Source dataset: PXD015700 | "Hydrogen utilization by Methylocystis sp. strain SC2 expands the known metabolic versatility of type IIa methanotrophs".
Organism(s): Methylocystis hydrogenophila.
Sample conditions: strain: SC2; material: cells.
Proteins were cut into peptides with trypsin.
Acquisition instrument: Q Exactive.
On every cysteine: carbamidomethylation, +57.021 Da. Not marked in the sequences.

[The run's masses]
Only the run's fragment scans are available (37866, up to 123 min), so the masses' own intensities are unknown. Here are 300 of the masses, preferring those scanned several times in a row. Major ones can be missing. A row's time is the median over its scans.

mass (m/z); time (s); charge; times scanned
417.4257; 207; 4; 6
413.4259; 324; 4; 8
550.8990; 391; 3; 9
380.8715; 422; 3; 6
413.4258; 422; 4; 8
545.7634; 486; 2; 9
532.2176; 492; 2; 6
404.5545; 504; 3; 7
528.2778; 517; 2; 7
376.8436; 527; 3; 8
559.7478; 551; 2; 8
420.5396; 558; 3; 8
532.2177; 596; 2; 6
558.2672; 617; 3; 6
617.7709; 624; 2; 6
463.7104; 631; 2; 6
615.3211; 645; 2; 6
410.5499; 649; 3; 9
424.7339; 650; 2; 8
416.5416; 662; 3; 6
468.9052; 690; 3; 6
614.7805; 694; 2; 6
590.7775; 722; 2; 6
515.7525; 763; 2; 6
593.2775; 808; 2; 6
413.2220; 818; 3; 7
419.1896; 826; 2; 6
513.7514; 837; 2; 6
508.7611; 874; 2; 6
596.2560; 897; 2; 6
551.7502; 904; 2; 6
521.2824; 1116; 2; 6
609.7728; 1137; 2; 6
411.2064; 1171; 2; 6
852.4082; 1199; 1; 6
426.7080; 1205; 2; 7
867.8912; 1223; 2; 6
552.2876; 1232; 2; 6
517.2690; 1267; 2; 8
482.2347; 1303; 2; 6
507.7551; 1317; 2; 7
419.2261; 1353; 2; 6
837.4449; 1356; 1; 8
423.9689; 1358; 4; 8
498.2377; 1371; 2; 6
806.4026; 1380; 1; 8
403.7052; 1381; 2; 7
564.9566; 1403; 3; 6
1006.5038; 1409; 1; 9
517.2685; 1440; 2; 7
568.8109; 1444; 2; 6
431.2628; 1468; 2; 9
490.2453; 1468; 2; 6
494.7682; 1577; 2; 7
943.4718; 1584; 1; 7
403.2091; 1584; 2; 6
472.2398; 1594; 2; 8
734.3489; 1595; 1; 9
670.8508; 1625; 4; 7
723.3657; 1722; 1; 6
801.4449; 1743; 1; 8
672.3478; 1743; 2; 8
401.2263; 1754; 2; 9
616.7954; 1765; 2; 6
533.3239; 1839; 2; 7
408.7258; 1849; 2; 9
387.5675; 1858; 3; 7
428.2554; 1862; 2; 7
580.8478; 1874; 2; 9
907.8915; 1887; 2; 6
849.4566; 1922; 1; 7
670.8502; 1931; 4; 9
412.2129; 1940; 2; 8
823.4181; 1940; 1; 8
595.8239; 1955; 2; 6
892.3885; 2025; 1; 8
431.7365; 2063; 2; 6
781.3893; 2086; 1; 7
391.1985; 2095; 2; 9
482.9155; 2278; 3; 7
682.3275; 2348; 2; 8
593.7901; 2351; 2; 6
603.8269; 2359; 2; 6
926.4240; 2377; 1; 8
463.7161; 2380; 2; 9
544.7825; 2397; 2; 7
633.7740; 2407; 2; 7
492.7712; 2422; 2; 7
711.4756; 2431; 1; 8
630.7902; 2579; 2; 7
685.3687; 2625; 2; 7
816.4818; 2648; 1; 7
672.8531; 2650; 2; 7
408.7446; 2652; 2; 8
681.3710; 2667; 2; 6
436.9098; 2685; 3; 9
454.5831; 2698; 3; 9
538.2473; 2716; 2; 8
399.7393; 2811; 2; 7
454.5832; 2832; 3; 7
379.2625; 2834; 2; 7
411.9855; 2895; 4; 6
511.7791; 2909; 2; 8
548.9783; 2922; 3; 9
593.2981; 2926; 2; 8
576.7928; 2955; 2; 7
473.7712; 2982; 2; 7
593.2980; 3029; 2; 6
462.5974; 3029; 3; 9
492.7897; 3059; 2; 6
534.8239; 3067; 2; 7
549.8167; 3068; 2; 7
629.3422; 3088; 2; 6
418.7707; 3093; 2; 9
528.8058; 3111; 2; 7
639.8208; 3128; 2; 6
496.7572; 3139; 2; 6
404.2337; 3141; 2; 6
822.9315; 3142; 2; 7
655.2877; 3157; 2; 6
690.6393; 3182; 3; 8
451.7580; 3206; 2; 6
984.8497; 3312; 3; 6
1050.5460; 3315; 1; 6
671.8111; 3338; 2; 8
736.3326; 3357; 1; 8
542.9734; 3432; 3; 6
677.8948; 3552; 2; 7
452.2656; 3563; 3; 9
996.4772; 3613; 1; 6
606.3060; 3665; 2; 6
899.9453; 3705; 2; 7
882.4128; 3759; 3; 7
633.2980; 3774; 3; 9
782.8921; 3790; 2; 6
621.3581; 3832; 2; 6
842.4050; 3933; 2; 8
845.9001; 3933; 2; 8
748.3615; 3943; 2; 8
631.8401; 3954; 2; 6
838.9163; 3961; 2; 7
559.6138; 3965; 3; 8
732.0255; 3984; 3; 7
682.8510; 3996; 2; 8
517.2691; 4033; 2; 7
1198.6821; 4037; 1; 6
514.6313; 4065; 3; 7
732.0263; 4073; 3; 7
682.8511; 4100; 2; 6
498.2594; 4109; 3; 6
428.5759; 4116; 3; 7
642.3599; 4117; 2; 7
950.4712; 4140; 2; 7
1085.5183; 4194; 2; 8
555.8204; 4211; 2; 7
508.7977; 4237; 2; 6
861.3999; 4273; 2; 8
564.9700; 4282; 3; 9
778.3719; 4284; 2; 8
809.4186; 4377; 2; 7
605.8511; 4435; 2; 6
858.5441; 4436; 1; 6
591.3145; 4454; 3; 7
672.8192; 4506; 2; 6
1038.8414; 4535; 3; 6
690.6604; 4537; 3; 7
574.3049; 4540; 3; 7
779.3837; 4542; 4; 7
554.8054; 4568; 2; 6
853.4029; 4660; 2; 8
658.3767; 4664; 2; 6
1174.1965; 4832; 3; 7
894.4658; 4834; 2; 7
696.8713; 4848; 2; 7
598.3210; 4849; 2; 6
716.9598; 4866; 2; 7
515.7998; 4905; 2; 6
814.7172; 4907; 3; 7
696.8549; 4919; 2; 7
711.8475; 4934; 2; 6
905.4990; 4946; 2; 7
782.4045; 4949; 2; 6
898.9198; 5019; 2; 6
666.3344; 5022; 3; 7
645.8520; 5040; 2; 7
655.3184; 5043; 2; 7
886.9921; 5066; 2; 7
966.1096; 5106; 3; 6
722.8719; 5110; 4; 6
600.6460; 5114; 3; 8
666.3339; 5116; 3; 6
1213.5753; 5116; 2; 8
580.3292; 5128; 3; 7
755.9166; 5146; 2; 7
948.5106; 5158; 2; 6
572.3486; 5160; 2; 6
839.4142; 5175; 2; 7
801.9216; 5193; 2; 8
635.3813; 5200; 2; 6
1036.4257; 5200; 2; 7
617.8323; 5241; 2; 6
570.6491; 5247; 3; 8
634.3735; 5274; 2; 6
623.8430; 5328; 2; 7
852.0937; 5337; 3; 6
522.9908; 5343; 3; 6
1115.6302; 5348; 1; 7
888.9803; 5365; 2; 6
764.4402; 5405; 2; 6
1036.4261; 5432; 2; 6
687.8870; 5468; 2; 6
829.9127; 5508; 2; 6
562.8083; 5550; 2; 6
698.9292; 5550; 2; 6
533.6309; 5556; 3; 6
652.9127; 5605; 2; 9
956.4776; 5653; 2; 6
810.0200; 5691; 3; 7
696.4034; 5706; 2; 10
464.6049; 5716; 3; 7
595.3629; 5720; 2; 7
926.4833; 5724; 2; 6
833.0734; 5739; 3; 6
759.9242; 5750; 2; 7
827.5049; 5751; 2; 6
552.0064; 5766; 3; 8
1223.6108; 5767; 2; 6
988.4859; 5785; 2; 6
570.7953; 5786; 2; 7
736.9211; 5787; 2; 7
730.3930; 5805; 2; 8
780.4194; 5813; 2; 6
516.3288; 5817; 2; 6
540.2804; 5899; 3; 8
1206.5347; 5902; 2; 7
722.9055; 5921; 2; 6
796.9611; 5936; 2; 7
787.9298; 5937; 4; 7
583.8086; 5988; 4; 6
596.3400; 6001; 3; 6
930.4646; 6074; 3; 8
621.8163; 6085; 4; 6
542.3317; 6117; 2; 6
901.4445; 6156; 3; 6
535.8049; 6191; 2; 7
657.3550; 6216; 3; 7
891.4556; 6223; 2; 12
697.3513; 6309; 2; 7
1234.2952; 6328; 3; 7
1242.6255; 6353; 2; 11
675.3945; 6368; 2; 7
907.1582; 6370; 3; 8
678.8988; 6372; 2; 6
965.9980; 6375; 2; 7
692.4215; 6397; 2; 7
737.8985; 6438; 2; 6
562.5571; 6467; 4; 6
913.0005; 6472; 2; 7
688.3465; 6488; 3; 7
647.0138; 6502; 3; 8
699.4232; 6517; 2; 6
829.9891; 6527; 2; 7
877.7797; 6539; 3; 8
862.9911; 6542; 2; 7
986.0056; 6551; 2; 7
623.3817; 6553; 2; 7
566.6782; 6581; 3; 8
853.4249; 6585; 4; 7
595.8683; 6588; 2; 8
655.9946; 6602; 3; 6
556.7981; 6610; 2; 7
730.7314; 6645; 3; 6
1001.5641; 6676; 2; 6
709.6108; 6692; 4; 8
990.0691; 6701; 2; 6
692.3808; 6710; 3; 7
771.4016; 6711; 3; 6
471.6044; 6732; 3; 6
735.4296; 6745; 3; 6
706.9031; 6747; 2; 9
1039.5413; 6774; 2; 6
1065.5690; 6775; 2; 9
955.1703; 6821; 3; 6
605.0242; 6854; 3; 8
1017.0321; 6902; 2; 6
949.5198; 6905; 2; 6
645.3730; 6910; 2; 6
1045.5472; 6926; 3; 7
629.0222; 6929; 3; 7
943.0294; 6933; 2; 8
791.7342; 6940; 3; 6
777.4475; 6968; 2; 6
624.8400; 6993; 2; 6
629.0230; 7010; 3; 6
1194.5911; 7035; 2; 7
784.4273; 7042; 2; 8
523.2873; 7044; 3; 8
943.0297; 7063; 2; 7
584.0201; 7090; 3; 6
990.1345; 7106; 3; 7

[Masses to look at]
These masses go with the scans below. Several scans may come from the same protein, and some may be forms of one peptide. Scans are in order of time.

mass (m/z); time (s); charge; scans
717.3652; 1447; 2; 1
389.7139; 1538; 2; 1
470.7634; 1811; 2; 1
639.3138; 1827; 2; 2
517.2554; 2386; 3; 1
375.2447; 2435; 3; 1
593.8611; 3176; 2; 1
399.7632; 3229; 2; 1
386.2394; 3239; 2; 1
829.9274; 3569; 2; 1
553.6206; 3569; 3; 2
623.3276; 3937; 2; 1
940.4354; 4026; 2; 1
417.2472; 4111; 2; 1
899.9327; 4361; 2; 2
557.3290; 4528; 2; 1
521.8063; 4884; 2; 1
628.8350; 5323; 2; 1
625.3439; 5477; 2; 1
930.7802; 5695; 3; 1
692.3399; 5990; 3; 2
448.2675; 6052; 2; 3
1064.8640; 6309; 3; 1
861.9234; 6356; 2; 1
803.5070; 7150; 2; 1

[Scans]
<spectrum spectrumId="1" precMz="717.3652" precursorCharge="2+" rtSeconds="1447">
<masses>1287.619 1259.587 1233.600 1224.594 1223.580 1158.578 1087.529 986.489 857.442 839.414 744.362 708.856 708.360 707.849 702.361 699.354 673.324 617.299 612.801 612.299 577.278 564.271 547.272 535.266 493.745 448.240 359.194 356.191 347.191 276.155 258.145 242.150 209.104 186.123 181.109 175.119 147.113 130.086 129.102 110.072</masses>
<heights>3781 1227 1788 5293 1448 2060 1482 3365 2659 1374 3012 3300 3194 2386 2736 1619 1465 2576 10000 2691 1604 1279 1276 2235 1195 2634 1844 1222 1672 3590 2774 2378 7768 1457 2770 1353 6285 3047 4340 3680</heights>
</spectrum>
Ranked matches: {"RGATSAEAIETAEK": "99%"}
Protein: Leucine--tRNA ligase (leuS, A0ABX6EFR1, Methylocystis rosea)
Peak labels: 129.102 [y1-H2O]; 130.086 [y1-NH3]; 147.113 [y1]; 258.145 [y2-H2O]; 276.155 [y2]; 347.191 [y3]; 448.240 [y4]; 493.745 [b10 2+]; 535.266 [b11-H2O 2+]; 577.278 [y5]; 673.324 [b7]; 708.360 [precursor-H2O 2+]; 708.856 [precursor-NH3 2+]; 744.362 [b8]; 857.442 [b9]; 986.489 [b10]; 1087.529 [b11]; 1158.578 [b12]; 1287.619 [b13]

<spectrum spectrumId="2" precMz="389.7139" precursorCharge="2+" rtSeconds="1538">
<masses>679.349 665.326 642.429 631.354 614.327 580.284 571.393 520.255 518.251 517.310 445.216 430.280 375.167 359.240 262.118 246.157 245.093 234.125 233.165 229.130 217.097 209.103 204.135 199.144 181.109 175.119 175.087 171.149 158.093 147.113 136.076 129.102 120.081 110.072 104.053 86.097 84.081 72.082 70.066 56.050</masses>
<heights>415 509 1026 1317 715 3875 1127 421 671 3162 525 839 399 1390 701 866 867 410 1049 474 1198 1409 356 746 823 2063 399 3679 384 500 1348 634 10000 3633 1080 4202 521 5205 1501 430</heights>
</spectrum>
Ranked matches: {"FNSAIAR": "98%"}
Protein: Leucine--tRNA ligase (leuS, A0ABX6EFR1, Methylocystis rosea)
Peak labels: 86.097 [imm. L/I]; 120.081 [imm. F]; 158.093 [y1-NH3]; 175.119 [y1]; 229.130 [y2-NH3]; 234.125 [a2]; 245.093 [b2-NH3]; 246.157 [y2]; 262.118 [b2]; 359.240 [y3]; 430.280 [y4]; 517.310 [y5]; 614.327 [y6-NH3]; 631.354 [y6]

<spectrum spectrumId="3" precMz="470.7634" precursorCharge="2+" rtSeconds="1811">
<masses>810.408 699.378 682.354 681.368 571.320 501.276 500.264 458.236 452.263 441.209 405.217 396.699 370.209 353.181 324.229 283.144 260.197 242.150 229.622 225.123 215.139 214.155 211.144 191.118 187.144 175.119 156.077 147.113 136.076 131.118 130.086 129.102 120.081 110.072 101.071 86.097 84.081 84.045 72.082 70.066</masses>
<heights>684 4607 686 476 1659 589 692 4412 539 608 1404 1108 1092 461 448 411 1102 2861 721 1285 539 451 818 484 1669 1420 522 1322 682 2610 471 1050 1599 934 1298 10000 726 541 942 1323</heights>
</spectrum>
Ranked matches: {"LQQLPGER": "99%"}
Protein: Glutamate--cysteine ligase (F7D13_14720, A0ABX6EMQ3, Methylocystis rosea)
Peak labels: 70.066 [imm. P]; 84.045 [imm. E-H2O]; 86.097 [imm. L/I]; 101.071 [imm. Q]; 175.119 [y1]; 211.144 [int(LP)]; 214.155 [a2]; 225.123 [b2-NH3]; 229.622 [y4 2+]; 242.150 [b2]; 353.181 [b3-NH3]; 370.209 [b3]; 405.217 [y7-H2O 2+]; 441.209 [y4-NH3]; 458.236 [y4]; 571.320 [y5]; 681.368 [y6-H2O]; 682.354 [y6-NH3]; 699.378 [y6]; 810.408 [y7-NH3]

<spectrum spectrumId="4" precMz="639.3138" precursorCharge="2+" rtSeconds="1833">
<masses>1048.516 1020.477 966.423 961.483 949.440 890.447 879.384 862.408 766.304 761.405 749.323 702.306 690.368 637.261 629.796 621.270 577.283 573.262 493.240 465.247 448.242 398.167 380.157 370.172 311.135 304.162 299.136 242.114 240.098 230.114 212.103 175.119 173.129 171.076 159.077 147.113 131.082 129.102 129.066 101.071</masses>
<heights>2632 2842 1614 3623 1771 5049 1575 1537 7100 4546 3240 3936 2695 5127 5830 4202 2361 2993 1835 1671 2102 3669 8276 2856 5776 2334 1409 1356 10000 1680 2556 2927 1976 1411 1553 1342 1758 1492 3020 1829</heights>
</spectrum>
Relative to scan 1, this peptide measures about 156.10 Da lighter. Recurring here: scan 1's y1, y4 and y5.
Ranked matches: {"GATSAEAIETAEK": "99%"}
Protein: Leucine--tRNA ligase (leuS, A0ABX6EFR1, Methylocystis rosea)
Peak labels: 101.071 [a2]; 129.066 [b2]; 129.102 [y1-H2O]; 147.113 [y1]; 212.103 [b3-H2O]; 230.114 [b3]; 299.136 [b4-H2O]; 370.172 [b5-H2O]; 448.242 [y4]; 577.283 [y5]; 690.368 [y6]; 761.405 [y7]; 890.447 [y8]; 961.483 [y9]; 1048.516 [y10]
Probable co-eluting peptide: QQASIQGMEER [z=2] - 175.119 [y1]; 304.162 [y2]; 621.270 [y5]; 749.323 [y6]; 862.408 [y7]; 949.440 [y8]; 1020.477 [y9]

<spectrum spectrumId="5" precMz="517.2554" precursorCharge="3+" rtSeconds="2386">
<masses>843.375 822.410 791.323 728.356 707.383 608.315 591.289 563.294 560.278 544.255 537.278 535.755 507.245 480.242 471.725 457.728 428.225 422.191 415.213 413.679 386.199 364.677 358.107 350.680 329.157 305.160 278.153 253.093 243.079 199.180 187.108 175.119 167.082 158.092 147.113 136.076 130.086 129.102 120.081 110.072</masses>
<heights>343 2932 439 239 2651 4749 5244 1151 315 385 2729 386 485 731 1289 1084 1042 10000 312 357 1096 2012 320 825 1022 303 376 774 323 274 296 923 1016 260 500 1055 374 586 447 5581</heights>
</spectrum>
Ranked matches: {"RGDVYHDVAGASFR": "99%"}
Protein: Glutamate--cysteine ligase (F7D13_14720, A0ABX6EMQ3, Methylocystis rosea)
Peak labels: 110.072 [imm. H]; 120.081 [imm. F]; 136.076 [imm. Y]; 158.092 [y1-NH3]; 175.119 [y1]; 253.093 [int(HD)]; 305.160 [y2-NH3]; 329.157 [b3]; 364.677 [b6 2+]; 413.679 [b7-NH3 2+]; 422.191 [b7 2+]; 428.225 [b4]; 471.725 [b8 2+]; 480.242 [y9 2+]; 507.245 [b9 2+]; 535.755 [b10 2+]; 537.278 [y5]; 563.294 [a5]; 591.289 [b5]; 608.315 [y6]; 707.383 [y7]; 822.410 [y8]; 843.375 [b7]

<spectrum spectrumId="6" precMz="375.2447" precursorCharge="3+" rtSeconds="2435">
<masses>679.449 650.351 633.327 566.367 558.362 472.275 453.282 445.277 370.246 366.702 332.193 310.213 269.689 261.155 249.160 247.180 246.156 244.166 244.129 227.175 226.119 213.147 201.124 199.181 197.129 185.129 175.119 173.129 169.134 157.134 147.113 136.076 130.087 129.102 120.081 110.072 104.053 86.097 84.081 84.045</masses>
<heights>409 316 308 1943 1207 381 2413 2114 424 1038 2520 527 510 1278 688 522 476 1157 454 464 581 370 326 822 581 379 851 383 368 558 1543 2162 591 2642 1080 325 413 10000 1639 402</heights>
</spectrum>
Ranked matches: {"AGKPVILIANK": "99%"}
Protein: GTPase Der (der, A0ABX6EN24, Methylocystis rosea)
Peak labels: 84.081 [imm. K-NH3]; 86.097 [imm. L/I]; 120.081 [b3-H2O 2+]; 129.102 [y1-H2O]; 130.087 [y1-NH3]; 147.113 [y1]; 157.134 [int(IA-CO)]; 169.134 [int(PV-CO)]; 185.129 [int(IA)]; 197.129 [int(PV)]; 199.181 [int(IL-CO)]; 227.175 [int(IL)]; 244.129 [y2-NH3]; 261.155 [y2]; 310.213 [int(PVI)]; 332.193 [y3]; 445.277 [y4]; 453.282 [b5]; 558.362 [y5]; 566.367 [b6]; 679.449 [b7]

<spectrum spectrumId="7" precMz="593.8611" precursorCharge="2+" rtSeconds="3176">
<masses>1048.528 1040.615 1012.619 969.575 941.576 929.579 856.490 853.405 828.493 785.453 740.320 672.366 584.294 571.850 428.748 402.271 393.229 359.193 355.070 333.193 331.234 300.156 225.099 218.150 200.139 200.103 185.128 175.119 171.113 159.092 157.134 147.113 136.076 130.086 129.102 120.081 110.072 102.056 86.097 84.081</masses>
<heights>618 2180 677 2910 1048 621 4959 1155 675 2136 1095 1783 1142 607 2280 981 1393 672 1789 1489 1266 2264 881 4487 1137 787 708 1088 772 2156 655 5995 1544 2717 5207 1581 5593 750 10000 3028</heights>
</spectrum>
Ranked matches: {"TRAETLIALAK": "99%"}
Protein: Peptidase S16 (F7D13_02610, A0ABX6EDT2, Methylocystis rosea)
Peak labels: 84.081 [imm. K-NH3]; 86.097 [imm. L/I]; 102.056 [imm. E]; 129.102 [y1-H2O]; 130.086 [y1-NH3]; 147.113 [y1]; 157.134 [int(IA-CO)]; 185.128 [int(IA)]; 200.139 [y2-H2O]; 218.150 [y2]; 331.234 [y3]; 393.229 [b7 2+]; 402.271 [y4]; 428.748 [b8 2+]; 672.366 [b6]; 785.453 [b7]; 828.493 [a8]; 856.490 [b8]; 941.576 [a9]; 969.575 [b9]; 1012.619 [a10]; 1040.615 [b10]

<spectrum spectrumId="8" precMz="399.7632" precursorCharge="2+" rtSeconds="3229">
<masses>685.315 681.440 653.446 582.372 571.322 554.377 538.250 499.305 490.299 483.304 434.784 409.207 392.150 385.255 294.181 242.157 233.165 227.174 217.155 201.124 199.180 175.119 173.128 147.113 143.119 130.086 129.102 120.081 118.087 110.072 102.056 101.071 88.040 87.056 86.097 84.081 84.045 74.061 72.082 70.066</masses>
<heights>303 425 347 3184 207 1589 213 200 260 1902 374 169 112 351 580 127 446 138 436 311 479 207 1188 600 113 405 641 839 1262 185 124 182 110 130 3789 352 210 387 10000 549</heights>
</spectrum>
Ranked matches: {"RIVNVVV": "60%", "anything else": "40%"}
Protein: Leucine--tRNA ligase (leuS, A0ABX6EFR1, Methylocystis rosea), if the peptide is right
Peak labels: 72.082 [imm. V]; 86.097 [imm. L/I]; 87.056 [imm. N]; 118.087 [y1]; 217.155 [y2]; 242.157 [b4 2+]; 483.304 [b4]; 554.377 [a5]; 582.372 [b5]; 653.446 [a6]; 681.440 [b6]

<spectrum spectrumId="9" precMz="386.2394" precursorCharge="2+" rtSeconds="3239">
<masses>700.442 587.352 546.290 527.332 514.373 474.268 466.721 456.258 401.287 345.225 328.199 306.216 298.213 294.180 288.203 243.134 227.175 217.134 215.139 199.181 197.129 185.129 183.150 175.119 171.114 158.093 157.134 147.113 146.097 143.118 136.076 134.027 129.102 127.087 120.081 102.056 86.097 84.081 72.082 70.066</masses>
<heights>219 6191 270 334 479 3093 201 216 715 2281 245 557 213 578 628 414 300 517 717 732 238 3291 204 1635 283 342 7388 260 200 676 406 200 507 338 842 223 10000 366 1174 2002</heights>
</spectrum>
Ranked matches: {"ALLEGLR": "99%"}
Protein: Glutamate--cysteine ligase (F7D13_14720, A0ABX6EMQ3, Methylocystis rosea)
Peak labels: 86.097 [imm. L/I]; 102.056 [imm. E]; 143.118 [int(GL-CO)]; 157.134 [a2]; 158.093 [y1-NH3]; 171.114 [int(GL)]; 175.119 [y1]; 185.129 [b2]; 199.181 [int(LL-CO)]; 215.139 [int(LE-CO)]; 227.175 [int(LL)]; 243.134 [int(LE)]; 288.203 [y2]; 294.180 [y5 2+]; 298.213 [b3]; 328.199 [y3-NH3]; 345.225 [y3]; 456.258 [y4-H2O]; 474.268 [y4]; 587.352 [y5]; 700.442 [y6]

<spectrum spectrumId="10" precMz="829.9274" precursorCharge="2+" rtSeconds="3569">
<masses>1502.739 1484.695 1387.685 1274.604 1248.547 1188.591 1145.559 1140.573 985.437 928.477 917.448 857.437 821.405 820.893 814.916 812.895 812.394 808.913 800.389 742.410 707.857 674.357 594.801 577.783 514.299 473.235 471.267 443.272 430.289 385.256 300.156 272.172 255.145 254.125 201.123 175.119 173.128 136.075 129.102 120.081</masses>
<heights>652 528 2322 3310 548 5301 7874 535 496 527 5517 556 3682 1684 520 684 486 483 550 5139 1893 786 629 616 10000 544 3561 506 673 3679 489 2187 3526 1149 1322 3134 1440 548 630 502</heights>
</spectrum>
Ranked matches: {"SLNRPYADIDELPR": "99%"}
Protein: Peptidase S16 (F7D13_02610, A0ABX6EDT2, Methylocystis rosea)
Peak labels: 136.075 [imm. Y]; 173.128 [a2]; 175.119 [y1]; 201.123 [b2]; 255.145 [y2-NH3]; 272.172 [y2]; 300.156 [int(ADI)]; 385.256 [y3]; 443.272 [a4]; 471.267 [b4]; 514.299 [y4]; 594.801 [y10 2+]; 742.410 [y6]; 857.437 [y7]; 917.448 [b8]; 928.477 [y8]; 1145.559 [b10]; 1188.591 [y10]; 1274.604 [b11]; 1387.685 [b12]

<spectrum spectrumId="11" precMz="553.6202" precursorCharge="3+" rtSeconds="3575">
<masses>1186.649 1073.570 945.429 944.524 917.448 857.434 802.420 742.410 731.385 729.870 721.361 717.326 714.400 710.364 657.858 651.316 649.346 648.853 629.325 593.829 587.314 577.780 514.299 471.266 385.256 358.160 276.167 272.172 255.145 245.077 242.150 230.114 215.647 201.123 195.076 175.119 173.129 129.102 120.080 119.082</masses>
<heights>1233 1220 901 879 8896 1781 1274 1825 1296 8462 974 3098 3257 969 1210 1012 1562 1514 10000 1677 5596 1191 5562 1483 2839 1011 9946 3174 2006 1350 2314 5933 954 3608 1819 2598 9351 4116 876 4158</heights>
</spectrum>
Same neutral mass as scan 10, in a different charge state and at about the same time. Recurring here: that scan's b4, b8, y1, y2, y3, y4, y6 and y7.
Ranked matches: {"SLNRPYADIDELPR": "99%"}
Protein: Peptidase S16 (F7D13_02610, A0ABX6EDT2, Methylocystis rosea)
Peak labels: 173.129 [a2]; 175.119 [y1]; 201.123 [b2]; 245.077 [int(DE)]; 255.145 [y2-NH3]; 272.172 [y2]; 358.160 [int(IDE)]; 385.256 [y3]; 471.266 [b4]; 514.299 [y4]; 629.325 [y5]; 721.361 [y12-NH3 2+]; 729.870 [y12 2+]; 731.385 [b6]; 742.410 [y6]; 802.420 [b7]; 857.434 [y7]; 917.448 [b8]

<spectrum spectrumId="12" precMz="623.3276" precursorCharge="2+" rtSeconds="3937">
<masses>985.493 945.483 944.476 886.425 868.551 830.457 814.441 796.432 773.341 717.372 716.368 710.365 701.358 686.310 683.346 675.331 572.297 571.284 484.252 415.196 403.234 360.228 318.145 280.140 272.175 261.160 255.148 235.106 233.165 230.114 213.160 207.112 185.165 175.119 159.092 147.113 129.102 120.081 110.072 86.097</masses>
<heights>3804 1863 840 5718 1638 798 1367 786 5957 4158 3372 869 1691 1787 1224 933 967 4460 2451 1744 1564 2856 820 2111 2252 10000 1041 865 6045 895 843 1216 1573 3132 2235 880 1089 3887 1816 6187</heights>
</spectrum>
Ranked matches: {"LFVLSDSPPDR": "99%"}
Protein: Leucine--tRNA ligase (leuS, A0ABX6EFR1, Methylocystis rosea)
Peak labels: 86.097 [imm. L/I]; 120.081 [imm. F]; 175.119 [y1]; 185.165 [int(VL-CO)]; 213.160 [int(VL)]; 233.165 [a2]; 261.160 [b2]; 360.228 [b3]; 484.252 [y4]; 571.284 [y5]; 686.310 [y6]; 773.341 [y7]; 886.425 [y8]; 985.493 [y9]

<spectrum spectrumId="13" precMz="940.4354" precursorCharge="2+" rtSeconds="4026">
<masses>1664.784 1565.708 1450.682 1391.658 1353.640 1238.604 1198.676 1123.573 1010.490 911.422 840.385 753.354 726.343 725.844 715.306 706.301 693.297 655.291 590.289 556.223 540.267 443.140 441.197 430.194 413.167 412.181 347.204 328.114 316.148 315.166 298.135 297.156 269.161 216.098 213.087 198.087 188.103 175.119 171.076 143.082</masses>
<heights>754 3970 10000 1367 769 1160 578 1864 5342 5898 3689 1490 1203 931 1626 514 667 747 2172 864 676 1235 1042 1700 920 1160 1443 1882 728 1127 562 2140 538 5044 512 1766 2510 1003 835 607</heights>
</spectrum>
Ranked matches: {"NTVDPDDIVASYGADTAR": "99%"}
Protein: Leucine--tRNA ligase (leuS, A0ABX6EFR1, Methylocystis rosea)
Peak labels: 175.119 [y1]; 188.103 [a2]; 198.087 [b2-H2O]; 213.087 [int(DP)]; 216.098 [b2]; 297.156 [b3-H2O]; 315.166 [b3]; 316.148 [int(TVD)]; 328.114 [int(DPD)]; 347.204 [y3]; 412.181 [b4-H2O]; 413.167 [b4-NH3]; 430.194 [b4]; 441.197 [int(PDDI)]; 443.140 [int(DPDD)]; 540.267 [int(PDDIV)]; 590.289 [y6]; 725.844 [y14 2+]; 726.343 [y14 2+ 13C]; 753.354 [y7]; 840.385 [y8]; 911.422 [y9]; 1010.490 [y10]; 1123.573 [y11]; 1238.604 [y12]; 1353.640 [y13]; 1450.682 [y14]; 1565.708 [y15]; 1664.784 [y16]

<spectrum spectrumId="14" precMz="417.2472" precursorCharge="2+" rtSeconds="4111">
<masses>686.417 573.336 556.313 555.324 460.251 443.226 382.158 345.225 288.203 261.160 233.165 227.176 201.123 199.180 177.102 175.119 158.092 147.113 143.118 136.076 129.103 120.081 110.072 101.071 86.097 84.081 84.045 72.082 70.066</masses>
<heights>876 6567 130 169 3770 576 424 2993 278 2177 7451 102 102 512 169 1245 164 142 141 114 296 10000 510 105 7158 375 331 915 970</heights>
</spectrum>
Ranked matches: {"FLIN[Deamidated]GLR": "99%"}
Protein: GTPase Der (der, A0ABX6EN24, Methylocystis rosea)
Peak labels: 86.097 [imm. L/I]; 120.081 [imm. F]; 158.092 [y1-NH3]; 175.119 [y1]; 199.180 [int(LI-CO)]; 227.176 [int(LI)]; 233.165 [a2]; 261.160 [b2]; 288.203 [y2]; 345.225 [y3]; 443.226 [y4-NH3]; 460.251 [y4]; 556.313 [y5-NH3]; 573.336 [y5]; 686.417 [y6]

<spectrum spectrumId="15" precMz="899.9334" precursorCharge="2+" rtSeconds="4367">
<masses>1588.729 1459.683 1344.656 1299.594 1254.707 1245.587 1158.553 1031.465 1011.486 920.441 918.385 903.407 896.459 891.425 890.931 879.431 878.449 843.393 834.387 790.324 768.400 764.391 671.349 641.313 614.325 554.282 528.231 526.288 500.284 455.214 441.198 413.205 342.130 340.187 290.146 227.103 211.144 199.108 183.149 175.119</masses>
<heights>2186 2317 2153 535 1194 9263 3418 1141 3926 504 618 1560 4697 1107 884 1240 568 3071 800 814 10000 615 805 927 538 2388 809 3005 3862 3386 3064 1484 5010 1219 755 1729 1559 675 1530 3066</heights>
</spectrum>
Ranked matches: {"LPEDVSFDQPGNPLDR": "99%"}
Protein: Leucine--tRNA ligase (leuS, A0ABX6EFR1, Methylocystis rosea)
Peak labels: 175.119 [y1]; 183.149 [a2]; 199.108 [int(PE-CO)]; 211.144 [b2]; 227.103 [int(PE)]; 290.146 [y2]; 340.187 [b3]; 342.130 [int(PED)]; 441.198 [int(PEDV)]; 455.214 [b4]; 500.284 [y4]; 526.288 [a5]; 528.231 [int(PEDVS)]; 554.282 [b5]; 614.325 [y5]; 641.313 [b6]; 671.349 [y6]; 768.400 [y7]; 834.387 [y15-H2O 2+]; 843.393 [y15 2+]; 878.449 [y8-H2O]; 879.431 [y8-NH3]; 890.931 [precursor-H2O 2+]; 891.425 [precursor-NH3 2+]; 896.459 [y8]; 903.407 [b8]; 1011.486 [y9]; 1031.465 [b9]; 1158.553 [y10]; 1245.587 [y11]; 1299.594 [b12]; 1344.656 [y12]; 1459.683 [y13]; 1588.729 [y14]

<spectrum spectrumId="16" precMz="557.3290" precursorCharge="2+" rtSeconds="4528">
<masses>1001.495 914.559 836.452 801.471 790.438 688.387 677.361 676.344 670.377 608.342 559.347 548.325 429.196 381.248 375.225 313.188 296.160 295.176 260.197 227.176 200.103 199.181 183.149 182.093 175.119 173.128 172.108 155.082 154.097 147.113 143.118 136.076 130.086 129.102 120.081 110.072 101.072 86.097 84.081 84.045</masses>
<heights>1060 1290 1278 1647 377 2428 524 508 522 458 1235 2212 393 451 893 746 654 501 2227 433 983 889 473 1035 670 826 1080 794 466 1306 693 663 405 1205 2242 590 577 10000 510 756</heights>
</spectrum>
Ranked matches: {"QALIEAIDLK": "99%"}
Protein: Peptidase S16 (F7D13_02610, A0ABX6EDT2, Methylocystis rosea)
Peak labels: 84.045 [imm. E-H2O]; 84.081 [imm. K-NH3]; 86.097 [imm. L/I]; 101.072 [a1]; 129.102 [y1-H2O]; 130.086 [y1-NH3]; 147.113 [y1]; 172.108 [a2]; 182.093 [b2-H2O]; 199.181 [int(LI-CO)]; 200.103 [b2]; 227.176 [int(LI)]; 260.197 [y2]; 295.176 [b3-H2O]; 296.160 [b3-NH3]; 313.188 [b3]; 375.225 [y3]; 429.196 [int(EAID)]; 548.325 [precursor-H2O 2+]; 559.347 [y5]; 608.342 [b6-H2O]; 670.377 [y6-H2O]; 688.387 [y6]; 801.471 [y7]; 836.452 [b8-H2O]; 914.559 [y8]

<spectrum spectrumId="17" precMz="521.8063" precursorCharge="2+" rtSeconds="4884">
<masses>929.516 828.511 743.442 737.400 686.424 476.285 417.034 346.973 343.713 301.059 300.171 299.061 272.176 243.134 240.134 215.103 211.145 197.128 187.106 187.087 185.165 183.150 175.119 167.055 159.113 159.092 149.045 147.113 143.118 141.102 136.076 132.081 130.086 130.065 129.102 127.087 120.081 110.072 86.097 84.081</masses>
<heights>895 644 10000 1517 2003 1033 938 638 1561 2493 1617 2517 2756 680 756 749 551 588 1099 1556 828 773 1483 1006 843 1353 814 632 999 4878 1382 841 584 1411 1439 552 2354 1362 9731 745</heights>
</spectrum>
Ranked matches: unidentified

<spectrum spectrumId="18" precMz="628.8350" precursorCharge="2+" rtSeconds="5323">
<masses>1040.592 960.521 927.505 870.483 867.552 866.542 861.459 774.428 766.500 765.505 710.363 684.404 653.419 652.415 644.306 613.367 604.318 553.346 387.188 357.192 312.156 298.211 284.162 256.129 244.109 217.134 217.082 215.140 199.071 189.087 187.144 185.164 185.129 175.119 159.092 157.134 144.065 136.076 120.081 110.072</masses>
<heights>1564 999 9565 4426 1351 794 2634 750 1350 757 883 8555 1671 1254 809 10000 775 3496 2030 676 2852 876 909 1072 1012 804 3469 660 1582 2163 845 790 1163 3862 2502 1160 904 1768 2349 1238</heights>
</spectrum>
Ranked matches: {"DTLGWAPILDR": "99%"}
Protein: Glutamate--cysteine ligase (F7D13_14720, A0ABX6EMQ3, Methylocystis rosea)
Peak labels: 159.092 [imm. W]; 175.119 [y1]; 187.144 [int(TL-CO)]; 189.087 [a2]; 199.071 [b2-H2O]; 215.140 [int(TL)]; 217.082 [b2]; 244.109 [int(GW)]; 312.156 [b3-H2O]; 357.192 [int(LGW)]; 387.188 [b4]; 613.367 [y5]; 644.306 [b6]; 684.404 [y6]; 870.483 [y7]; 927.505 [y8]; 1040.592 [y9]

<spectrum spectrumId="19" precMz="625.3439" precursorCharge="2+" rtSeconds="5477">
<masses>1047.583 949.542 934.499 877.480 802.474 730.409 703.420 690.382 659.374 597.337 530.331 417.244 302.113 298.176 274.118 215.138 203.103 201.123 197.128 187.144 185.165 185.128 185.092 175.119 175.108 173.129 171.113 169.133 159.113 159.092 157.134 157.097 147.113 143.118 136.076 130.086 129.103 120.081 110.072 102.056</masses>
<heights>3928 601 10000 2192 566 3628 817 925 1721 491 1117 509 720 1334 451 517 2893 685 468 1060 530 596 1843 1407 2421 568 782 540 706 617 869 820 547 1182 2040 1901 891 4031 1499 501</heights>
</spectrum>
Ranked matches: {"TTIGFAELLER": "99%"}
Protein: Amidase (EHO51_01080, A0A3G8M2U2, Methylocystis rosea)
Peak labels: 102.056 [imm. E]; 120.081 [imm. F]; 143.118 [int(IG-CO)]; 171.113 [int(IG)]; 175.108 [a2]; 175.119 [y1]; 185.092 [b2-H2O]; 187.144 [int(TI-CO)]; 197.128 [int(TI-H2O)]; 203.103 [b2]; 215.138 [int(TI)]; 298.176 [b3-H2O]; 417.244 [y3]; 530.331 [y4]; 659.374 [y5]; 730.409 [y6]; 877.480 [y7]; 934.499 [y8]; 1047.583 [y9]

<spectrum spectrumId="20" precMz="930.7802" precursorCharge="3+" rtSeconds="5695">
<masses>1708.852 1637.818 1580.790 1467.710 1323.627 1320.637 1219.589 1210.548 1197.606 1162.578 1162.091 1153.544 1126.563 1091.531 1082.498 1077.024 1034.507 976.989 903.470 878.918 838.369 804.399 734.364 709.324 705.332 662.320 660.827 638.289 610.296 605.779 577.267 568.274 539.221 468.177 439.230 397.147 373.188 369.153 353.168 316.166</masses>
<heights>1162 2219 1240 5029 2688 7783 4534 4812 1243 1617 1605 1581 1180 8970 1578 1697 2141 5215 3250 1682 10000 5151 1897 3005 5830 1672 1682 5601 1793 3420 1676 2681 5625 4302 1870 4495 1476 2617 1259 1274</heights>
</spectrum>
Ranked matches: {"DSGHAAVAEPFAGLFTQGMVVHETYR": "99%"}
Protein: Leucine--tRNA ligase (leuS, A0ABX6EFR1, Methylocystis rosea)
Peak labels: 316.166 [int(PFA)]; 353.168 [y5 2+]; 369.153 [a4]; 373.188 [int(PFAG)]; 397.147 [b4]; 439.230 [y3]; 539.221 [b6]; 568.274 [y4]; 577.267 [b12 2+]; 605.779 [b13 2+]; 610.296 [y10 2+]; 638.289 [b7]; 660.827 [y11 2+]; 662.320 [b14 2+]; 705.332 [y5]; 709.324 [b8]; 734.364 [y12 2+]; 804.399 [y6]; 838.369 [b9]; 878.918 [b18 2+]; 903.470 [y7]; 976.989 [y17 2+]; 1034.507 [y8]; 1077.024 [y19 2+]; 1082.498 [b11]; 1091.531 [y9]; 1126.563 [y20 2+]; 1162.091 [y21 2+]; 1197.606 [y22 2+]; 1210.548 [b13]; 1219.589 [y10]; 1320.637 [y11]; 1323.627 [b14]; 1467.710 [y12]; 1580.790 [y13]; 1637.818 [y14]; 1708.852 [y15]

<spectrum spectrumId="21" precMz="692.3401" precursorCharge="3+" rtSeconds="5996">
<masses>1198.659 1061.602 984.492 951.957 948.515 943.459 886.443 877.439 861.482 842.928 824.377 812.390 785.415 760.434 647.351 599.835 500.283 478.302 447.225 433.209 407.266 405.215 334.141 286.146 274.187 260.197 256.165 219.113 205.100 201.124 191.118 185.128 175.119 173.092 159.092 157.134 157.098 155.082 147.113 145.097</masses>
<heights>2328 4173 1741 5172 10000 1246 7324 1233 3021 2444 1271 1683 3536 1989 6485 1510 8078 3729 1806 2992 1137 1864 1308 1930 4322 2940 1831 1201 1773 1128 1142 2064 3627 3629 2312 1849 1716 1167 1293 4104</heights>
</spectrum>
Ranked matches: {"ATMSDWANHLSTIFPEVR": "99%"}
Protein: Glutamate--cysteine ligase (F7D13_14720, A0ABX6EMQ3, Methylocystis rosea)
Peak labels: 145.097 [a2]; 155.082 [b2-H2O]; 159.092 [imm. W]; 173.092 [b2]; 175.119 [y1]; 201.124 [int(LS)]; 274.187 [y2]; 500.283 [y4]; 599.835 [y10 2+]; 647.351 [y5]; 760.434 [y6]; 785.415 [y13 2+]; 842.928 [y14 2+]; 861.482 [y7]; 877.439 [y15-H2O 2+]; 886.443 [y15 2+]; 943.459 [y16-NH3 2+]; 948.515 [y8]; 951.957 [y16 2+]; 1061.602 [y9]; 1198.659 [y10]

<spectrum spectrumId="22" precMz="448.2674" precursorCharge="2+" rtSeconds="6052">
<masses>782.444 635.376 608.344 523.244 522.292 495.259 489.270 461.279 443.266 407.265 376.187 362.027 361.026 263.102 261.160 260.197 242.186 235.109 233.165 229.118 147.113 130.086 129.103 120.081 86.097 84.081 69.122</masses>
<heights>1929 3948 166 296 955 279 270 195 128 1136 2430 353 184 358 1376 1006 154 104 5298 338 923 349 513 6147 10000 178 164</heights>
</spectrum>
Ranked matches: {"LFLDFLK": "99%"}
Protein: Leucine--tRNA ligase (leuS, A0ABX6EFR1, Methylocystis rosea)
Peak labels: 84.081 [imm. K-NH3]; 86.097 [imm. L/I]; 120.081 [imm. F]; 129.103 [y1-H2O]; 130.086 [y1-NH3]; 147.113 [y1]; 229.118 [int(LD)]; 233.165 [a2]; 235.109 [int(DF-CO)]; 242.186 [y2-H2O]; 260.197 [y2]; 261.160 [b2]; 263.102 [int(DF)]; 376.187 [int(FLD)]; 407.265 [y3]; 461.279 [a4]; 489.270 [b4]; 522.292 [y4]; 635.376 [y5]; 782.444 [y6]

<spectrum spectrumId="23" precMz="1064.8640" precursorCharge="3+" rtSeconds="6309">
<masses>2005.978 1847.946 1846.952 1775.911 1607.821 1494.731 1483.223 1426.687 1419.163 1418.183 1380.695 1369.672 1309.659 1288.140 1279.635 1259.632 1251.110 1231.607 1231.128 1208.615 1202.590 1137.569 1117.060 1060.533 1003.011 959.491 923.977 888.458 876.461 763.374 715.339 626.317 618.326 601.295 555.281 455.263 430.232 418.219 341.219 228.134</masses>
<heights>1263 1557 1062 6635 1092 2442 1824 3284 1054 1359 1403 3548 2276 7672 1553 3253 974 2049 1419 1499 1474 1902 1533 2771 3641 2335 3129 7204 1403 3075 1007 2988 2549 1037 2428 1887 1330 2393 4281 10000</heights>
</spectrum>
Ranked matches: none found

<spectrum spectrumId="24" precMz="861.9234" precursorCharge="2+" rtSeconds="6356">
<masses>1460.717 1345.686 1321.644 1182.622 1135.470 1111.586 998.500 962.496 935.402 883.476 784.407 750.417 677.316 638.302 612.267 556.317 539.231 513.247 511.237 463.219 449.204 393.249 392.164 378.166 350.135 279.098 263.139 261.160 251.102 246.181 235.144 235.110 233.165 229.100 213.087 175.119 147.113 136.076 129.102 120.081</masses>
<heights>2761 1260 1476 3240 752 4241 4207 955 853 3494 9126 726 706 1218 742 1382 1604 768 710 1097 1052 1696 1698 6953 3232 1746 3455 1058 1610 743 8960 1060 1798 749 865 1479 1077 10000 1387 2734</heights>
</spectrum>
Ranked matches: {"YVDYALDVPMYFVK": "99%"}
Protein: Glutamate--cysteine ligase (F7D13_14720, A0ABX6EMQ3, Methylocystis rosea)
Peak labels: 120.081 [imm. F]; 129.102 [y1-H2O]; 136.076 [imm. Y]; 147.113 [y1]; 229.100 [int(PM)]; 235.110 [int(YA)]; 235.144 [a2]; 246.181 [y2]; 251.102 [int(DY-CO)]; 263.139 [b2]; 279.098 [int(DY)]; 350.135 [int(DYA)]; 378.166 [b3]; 392.164 [int(PMY)]; 393.249 [y3]; 449.204 [int(VDYA)]; 463.219 [int(DYAL)]; 539.231 [int(PMYF)]; 556.317 [y4]; 612.267 [b5]; 638.302 [int(PMYFV)]; 784.407 [y6]; 883.476 [y7]; 998.500 [y8]; 1111.586 [y9]; 1182.622 [y10]; 1345.686 [y11]; 1460.717 [y12]

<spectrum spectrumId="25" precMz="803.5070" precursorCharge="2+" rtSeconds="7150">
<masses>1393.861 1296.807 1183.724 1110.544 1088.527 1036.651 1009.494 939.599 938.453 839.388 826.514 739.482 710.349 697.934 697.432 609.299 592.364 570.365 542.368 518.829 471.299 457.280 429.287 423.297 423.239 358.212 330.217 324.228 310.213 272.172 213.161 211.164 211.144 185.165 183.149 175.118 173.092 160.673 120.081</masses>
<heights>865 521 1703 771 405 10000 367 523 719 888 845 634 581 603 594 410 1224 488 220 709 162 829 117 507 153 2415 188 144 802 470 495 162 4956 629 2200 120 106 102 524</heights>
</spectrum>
Ranked matches: {"VLPLFPLSGAILLPR": "99%"}
Protein: Peptidase S16 (F7D13_02610, A0ABX6EDT2, Methylocystis rosea)
Peak labels: 120.081 [imm. F]; 175.118 [y1]; 183.149 [int(LP-CO)]; 185.165 [a2]; 211.144 [int(LP)]; 213.161 [b2]; 272.172 [y2]; 310.213 [b3]; 324.228 [int(LPL)]; 358.212 [int(PLF)]; 423.297 [b4]; 471.299 [int(LPLF)]; 518.829 [y10 2+]; 542.368 [a5]; 570.365 [b5]; 592.364 [y11 2+]; 697.432 [y13 2+]; 697.934 [y13 2+ 13C]; 739.482 [y7]; 826.514 [y8]; 939.599 [y9]; 1036.651 [y10]; 1183.724 [y11]; 1296.807 [y12]; 1393.861 [y13]
Probable co-eluting peptide: IDGSLFSPAEALVTAVETGETFR [z=3] - 423.239 [y3]; 609.299 [y5]; 710.349 [y6]; 839.388 [y7]; 938.453 [y8]; 1009.494 [y9]; 1088.527 [b11]; 1110.544 [y10]

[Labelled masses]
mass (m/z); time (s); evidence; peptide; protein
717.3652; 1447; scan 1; RGATSAEAIETAEK; leuS
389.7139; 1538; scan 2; FNSAIAR; leuS
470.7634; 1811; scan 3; LQQLPGER; Glutamate--cysteine ligase (A0ABX6EMQ3)
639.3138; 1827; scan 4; GATSAEAIETAEK; leuS
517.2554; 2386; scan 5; RGDVYHDVAGASFR; Glutamate--cysteine ligase (A0ABX6EMQ3)
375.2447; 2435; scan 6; AGKPVILIANK; der
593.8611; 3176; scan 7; TRAETLIALAK; Peptidase S16 (A0ABX6EDT2)
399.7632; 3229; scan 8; RIVNVVV (uncertain); leuS, if the peptide is right
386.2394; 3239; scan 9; ALLEGLR; Glutamate--cysteine ligase (A0ABX6EMQ3)
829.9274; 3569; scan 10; SLNRPYADIDELPR; Peptidase S16 (A0ABX6EDT2)
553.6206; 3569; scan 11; SLNRPYADIDELPR; Peptidase S16 (A0ABX6EDT2)
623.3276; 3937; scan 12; LFVLSDSPPDR; leuS
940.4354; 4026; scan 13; NTVDPDDIVASYGADTAR; leuS
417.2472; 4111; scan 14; FLIN[Deamidated]GLR; der
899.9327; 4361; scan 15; LPEDVSFDQPGNPLDR; leuS
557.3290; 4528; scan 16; QALIEAIDLK; Peptidase S16 (A0ABX6EDT2)
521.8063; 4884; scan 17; not assigned; -
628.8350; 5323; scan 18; DTLGWAPILDR; Glutamate--cysteine ligase (A0ABX6EMQ3)
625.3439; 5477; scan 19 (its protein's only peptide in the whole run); TTIGFAELLER; Amidase (A0A3G8M2U2) (rests on one peptide)
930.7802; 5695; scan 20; DSGHAAVAEPFAGLFTQGMVVHETYR; leuS
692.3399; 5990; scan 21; ATMSDWANHLSTIFPEVR; Glutamate--cysteine ligase (A0ABX6EMQ3)
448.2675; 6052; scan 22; LFLDFLK; leuS
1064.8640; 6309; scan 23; not assigned; -
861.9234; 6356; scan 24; YVDYALDVPMYFVK; Glutamate--cysteine ligase (A0ABX6EMQ3)
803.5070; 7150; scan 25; VLPLFPLSGAILLPR; Peptidase S16 (A0ABX6EDT2)

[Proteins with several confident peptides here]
- Scans 1, 2, 4, 12, 13, 15, 20 and 22: 8 peptides of Leucine--tRNA ligase (leuS, A0ABX6EFR1, Methylocystis rosea). These scans cover residues 140-146, 291-304, 470-485, 568-593, 639-667 and 735-741 of its 878 residues. Scan 8 may belong here too.
- Scans 3, 5, 9, 18, 21 and 24: 6 peptides of Glutamate--cysteine ligase (F7D13_14720, A0ABX6EMQ3, Methylocystis rosea). These scans cover residues 64-81, 260-287 and 294-319 of its 462 residues.
- Scans 6 and 14: 2 peptides of GTPase Der (der, A0ABX6EN24, Methylocystis rosea). These scans cover residues 110-120 and 433-439 of its 466 residues.
- Scans 7, 10, 11, 16 and 25: 4 peptides of Peptidase S16 (F7D13_02610, A0ABX6EDT2, Methylocystis rosea). These scans cover residues 2-30 and 188-208 of its 222 residues.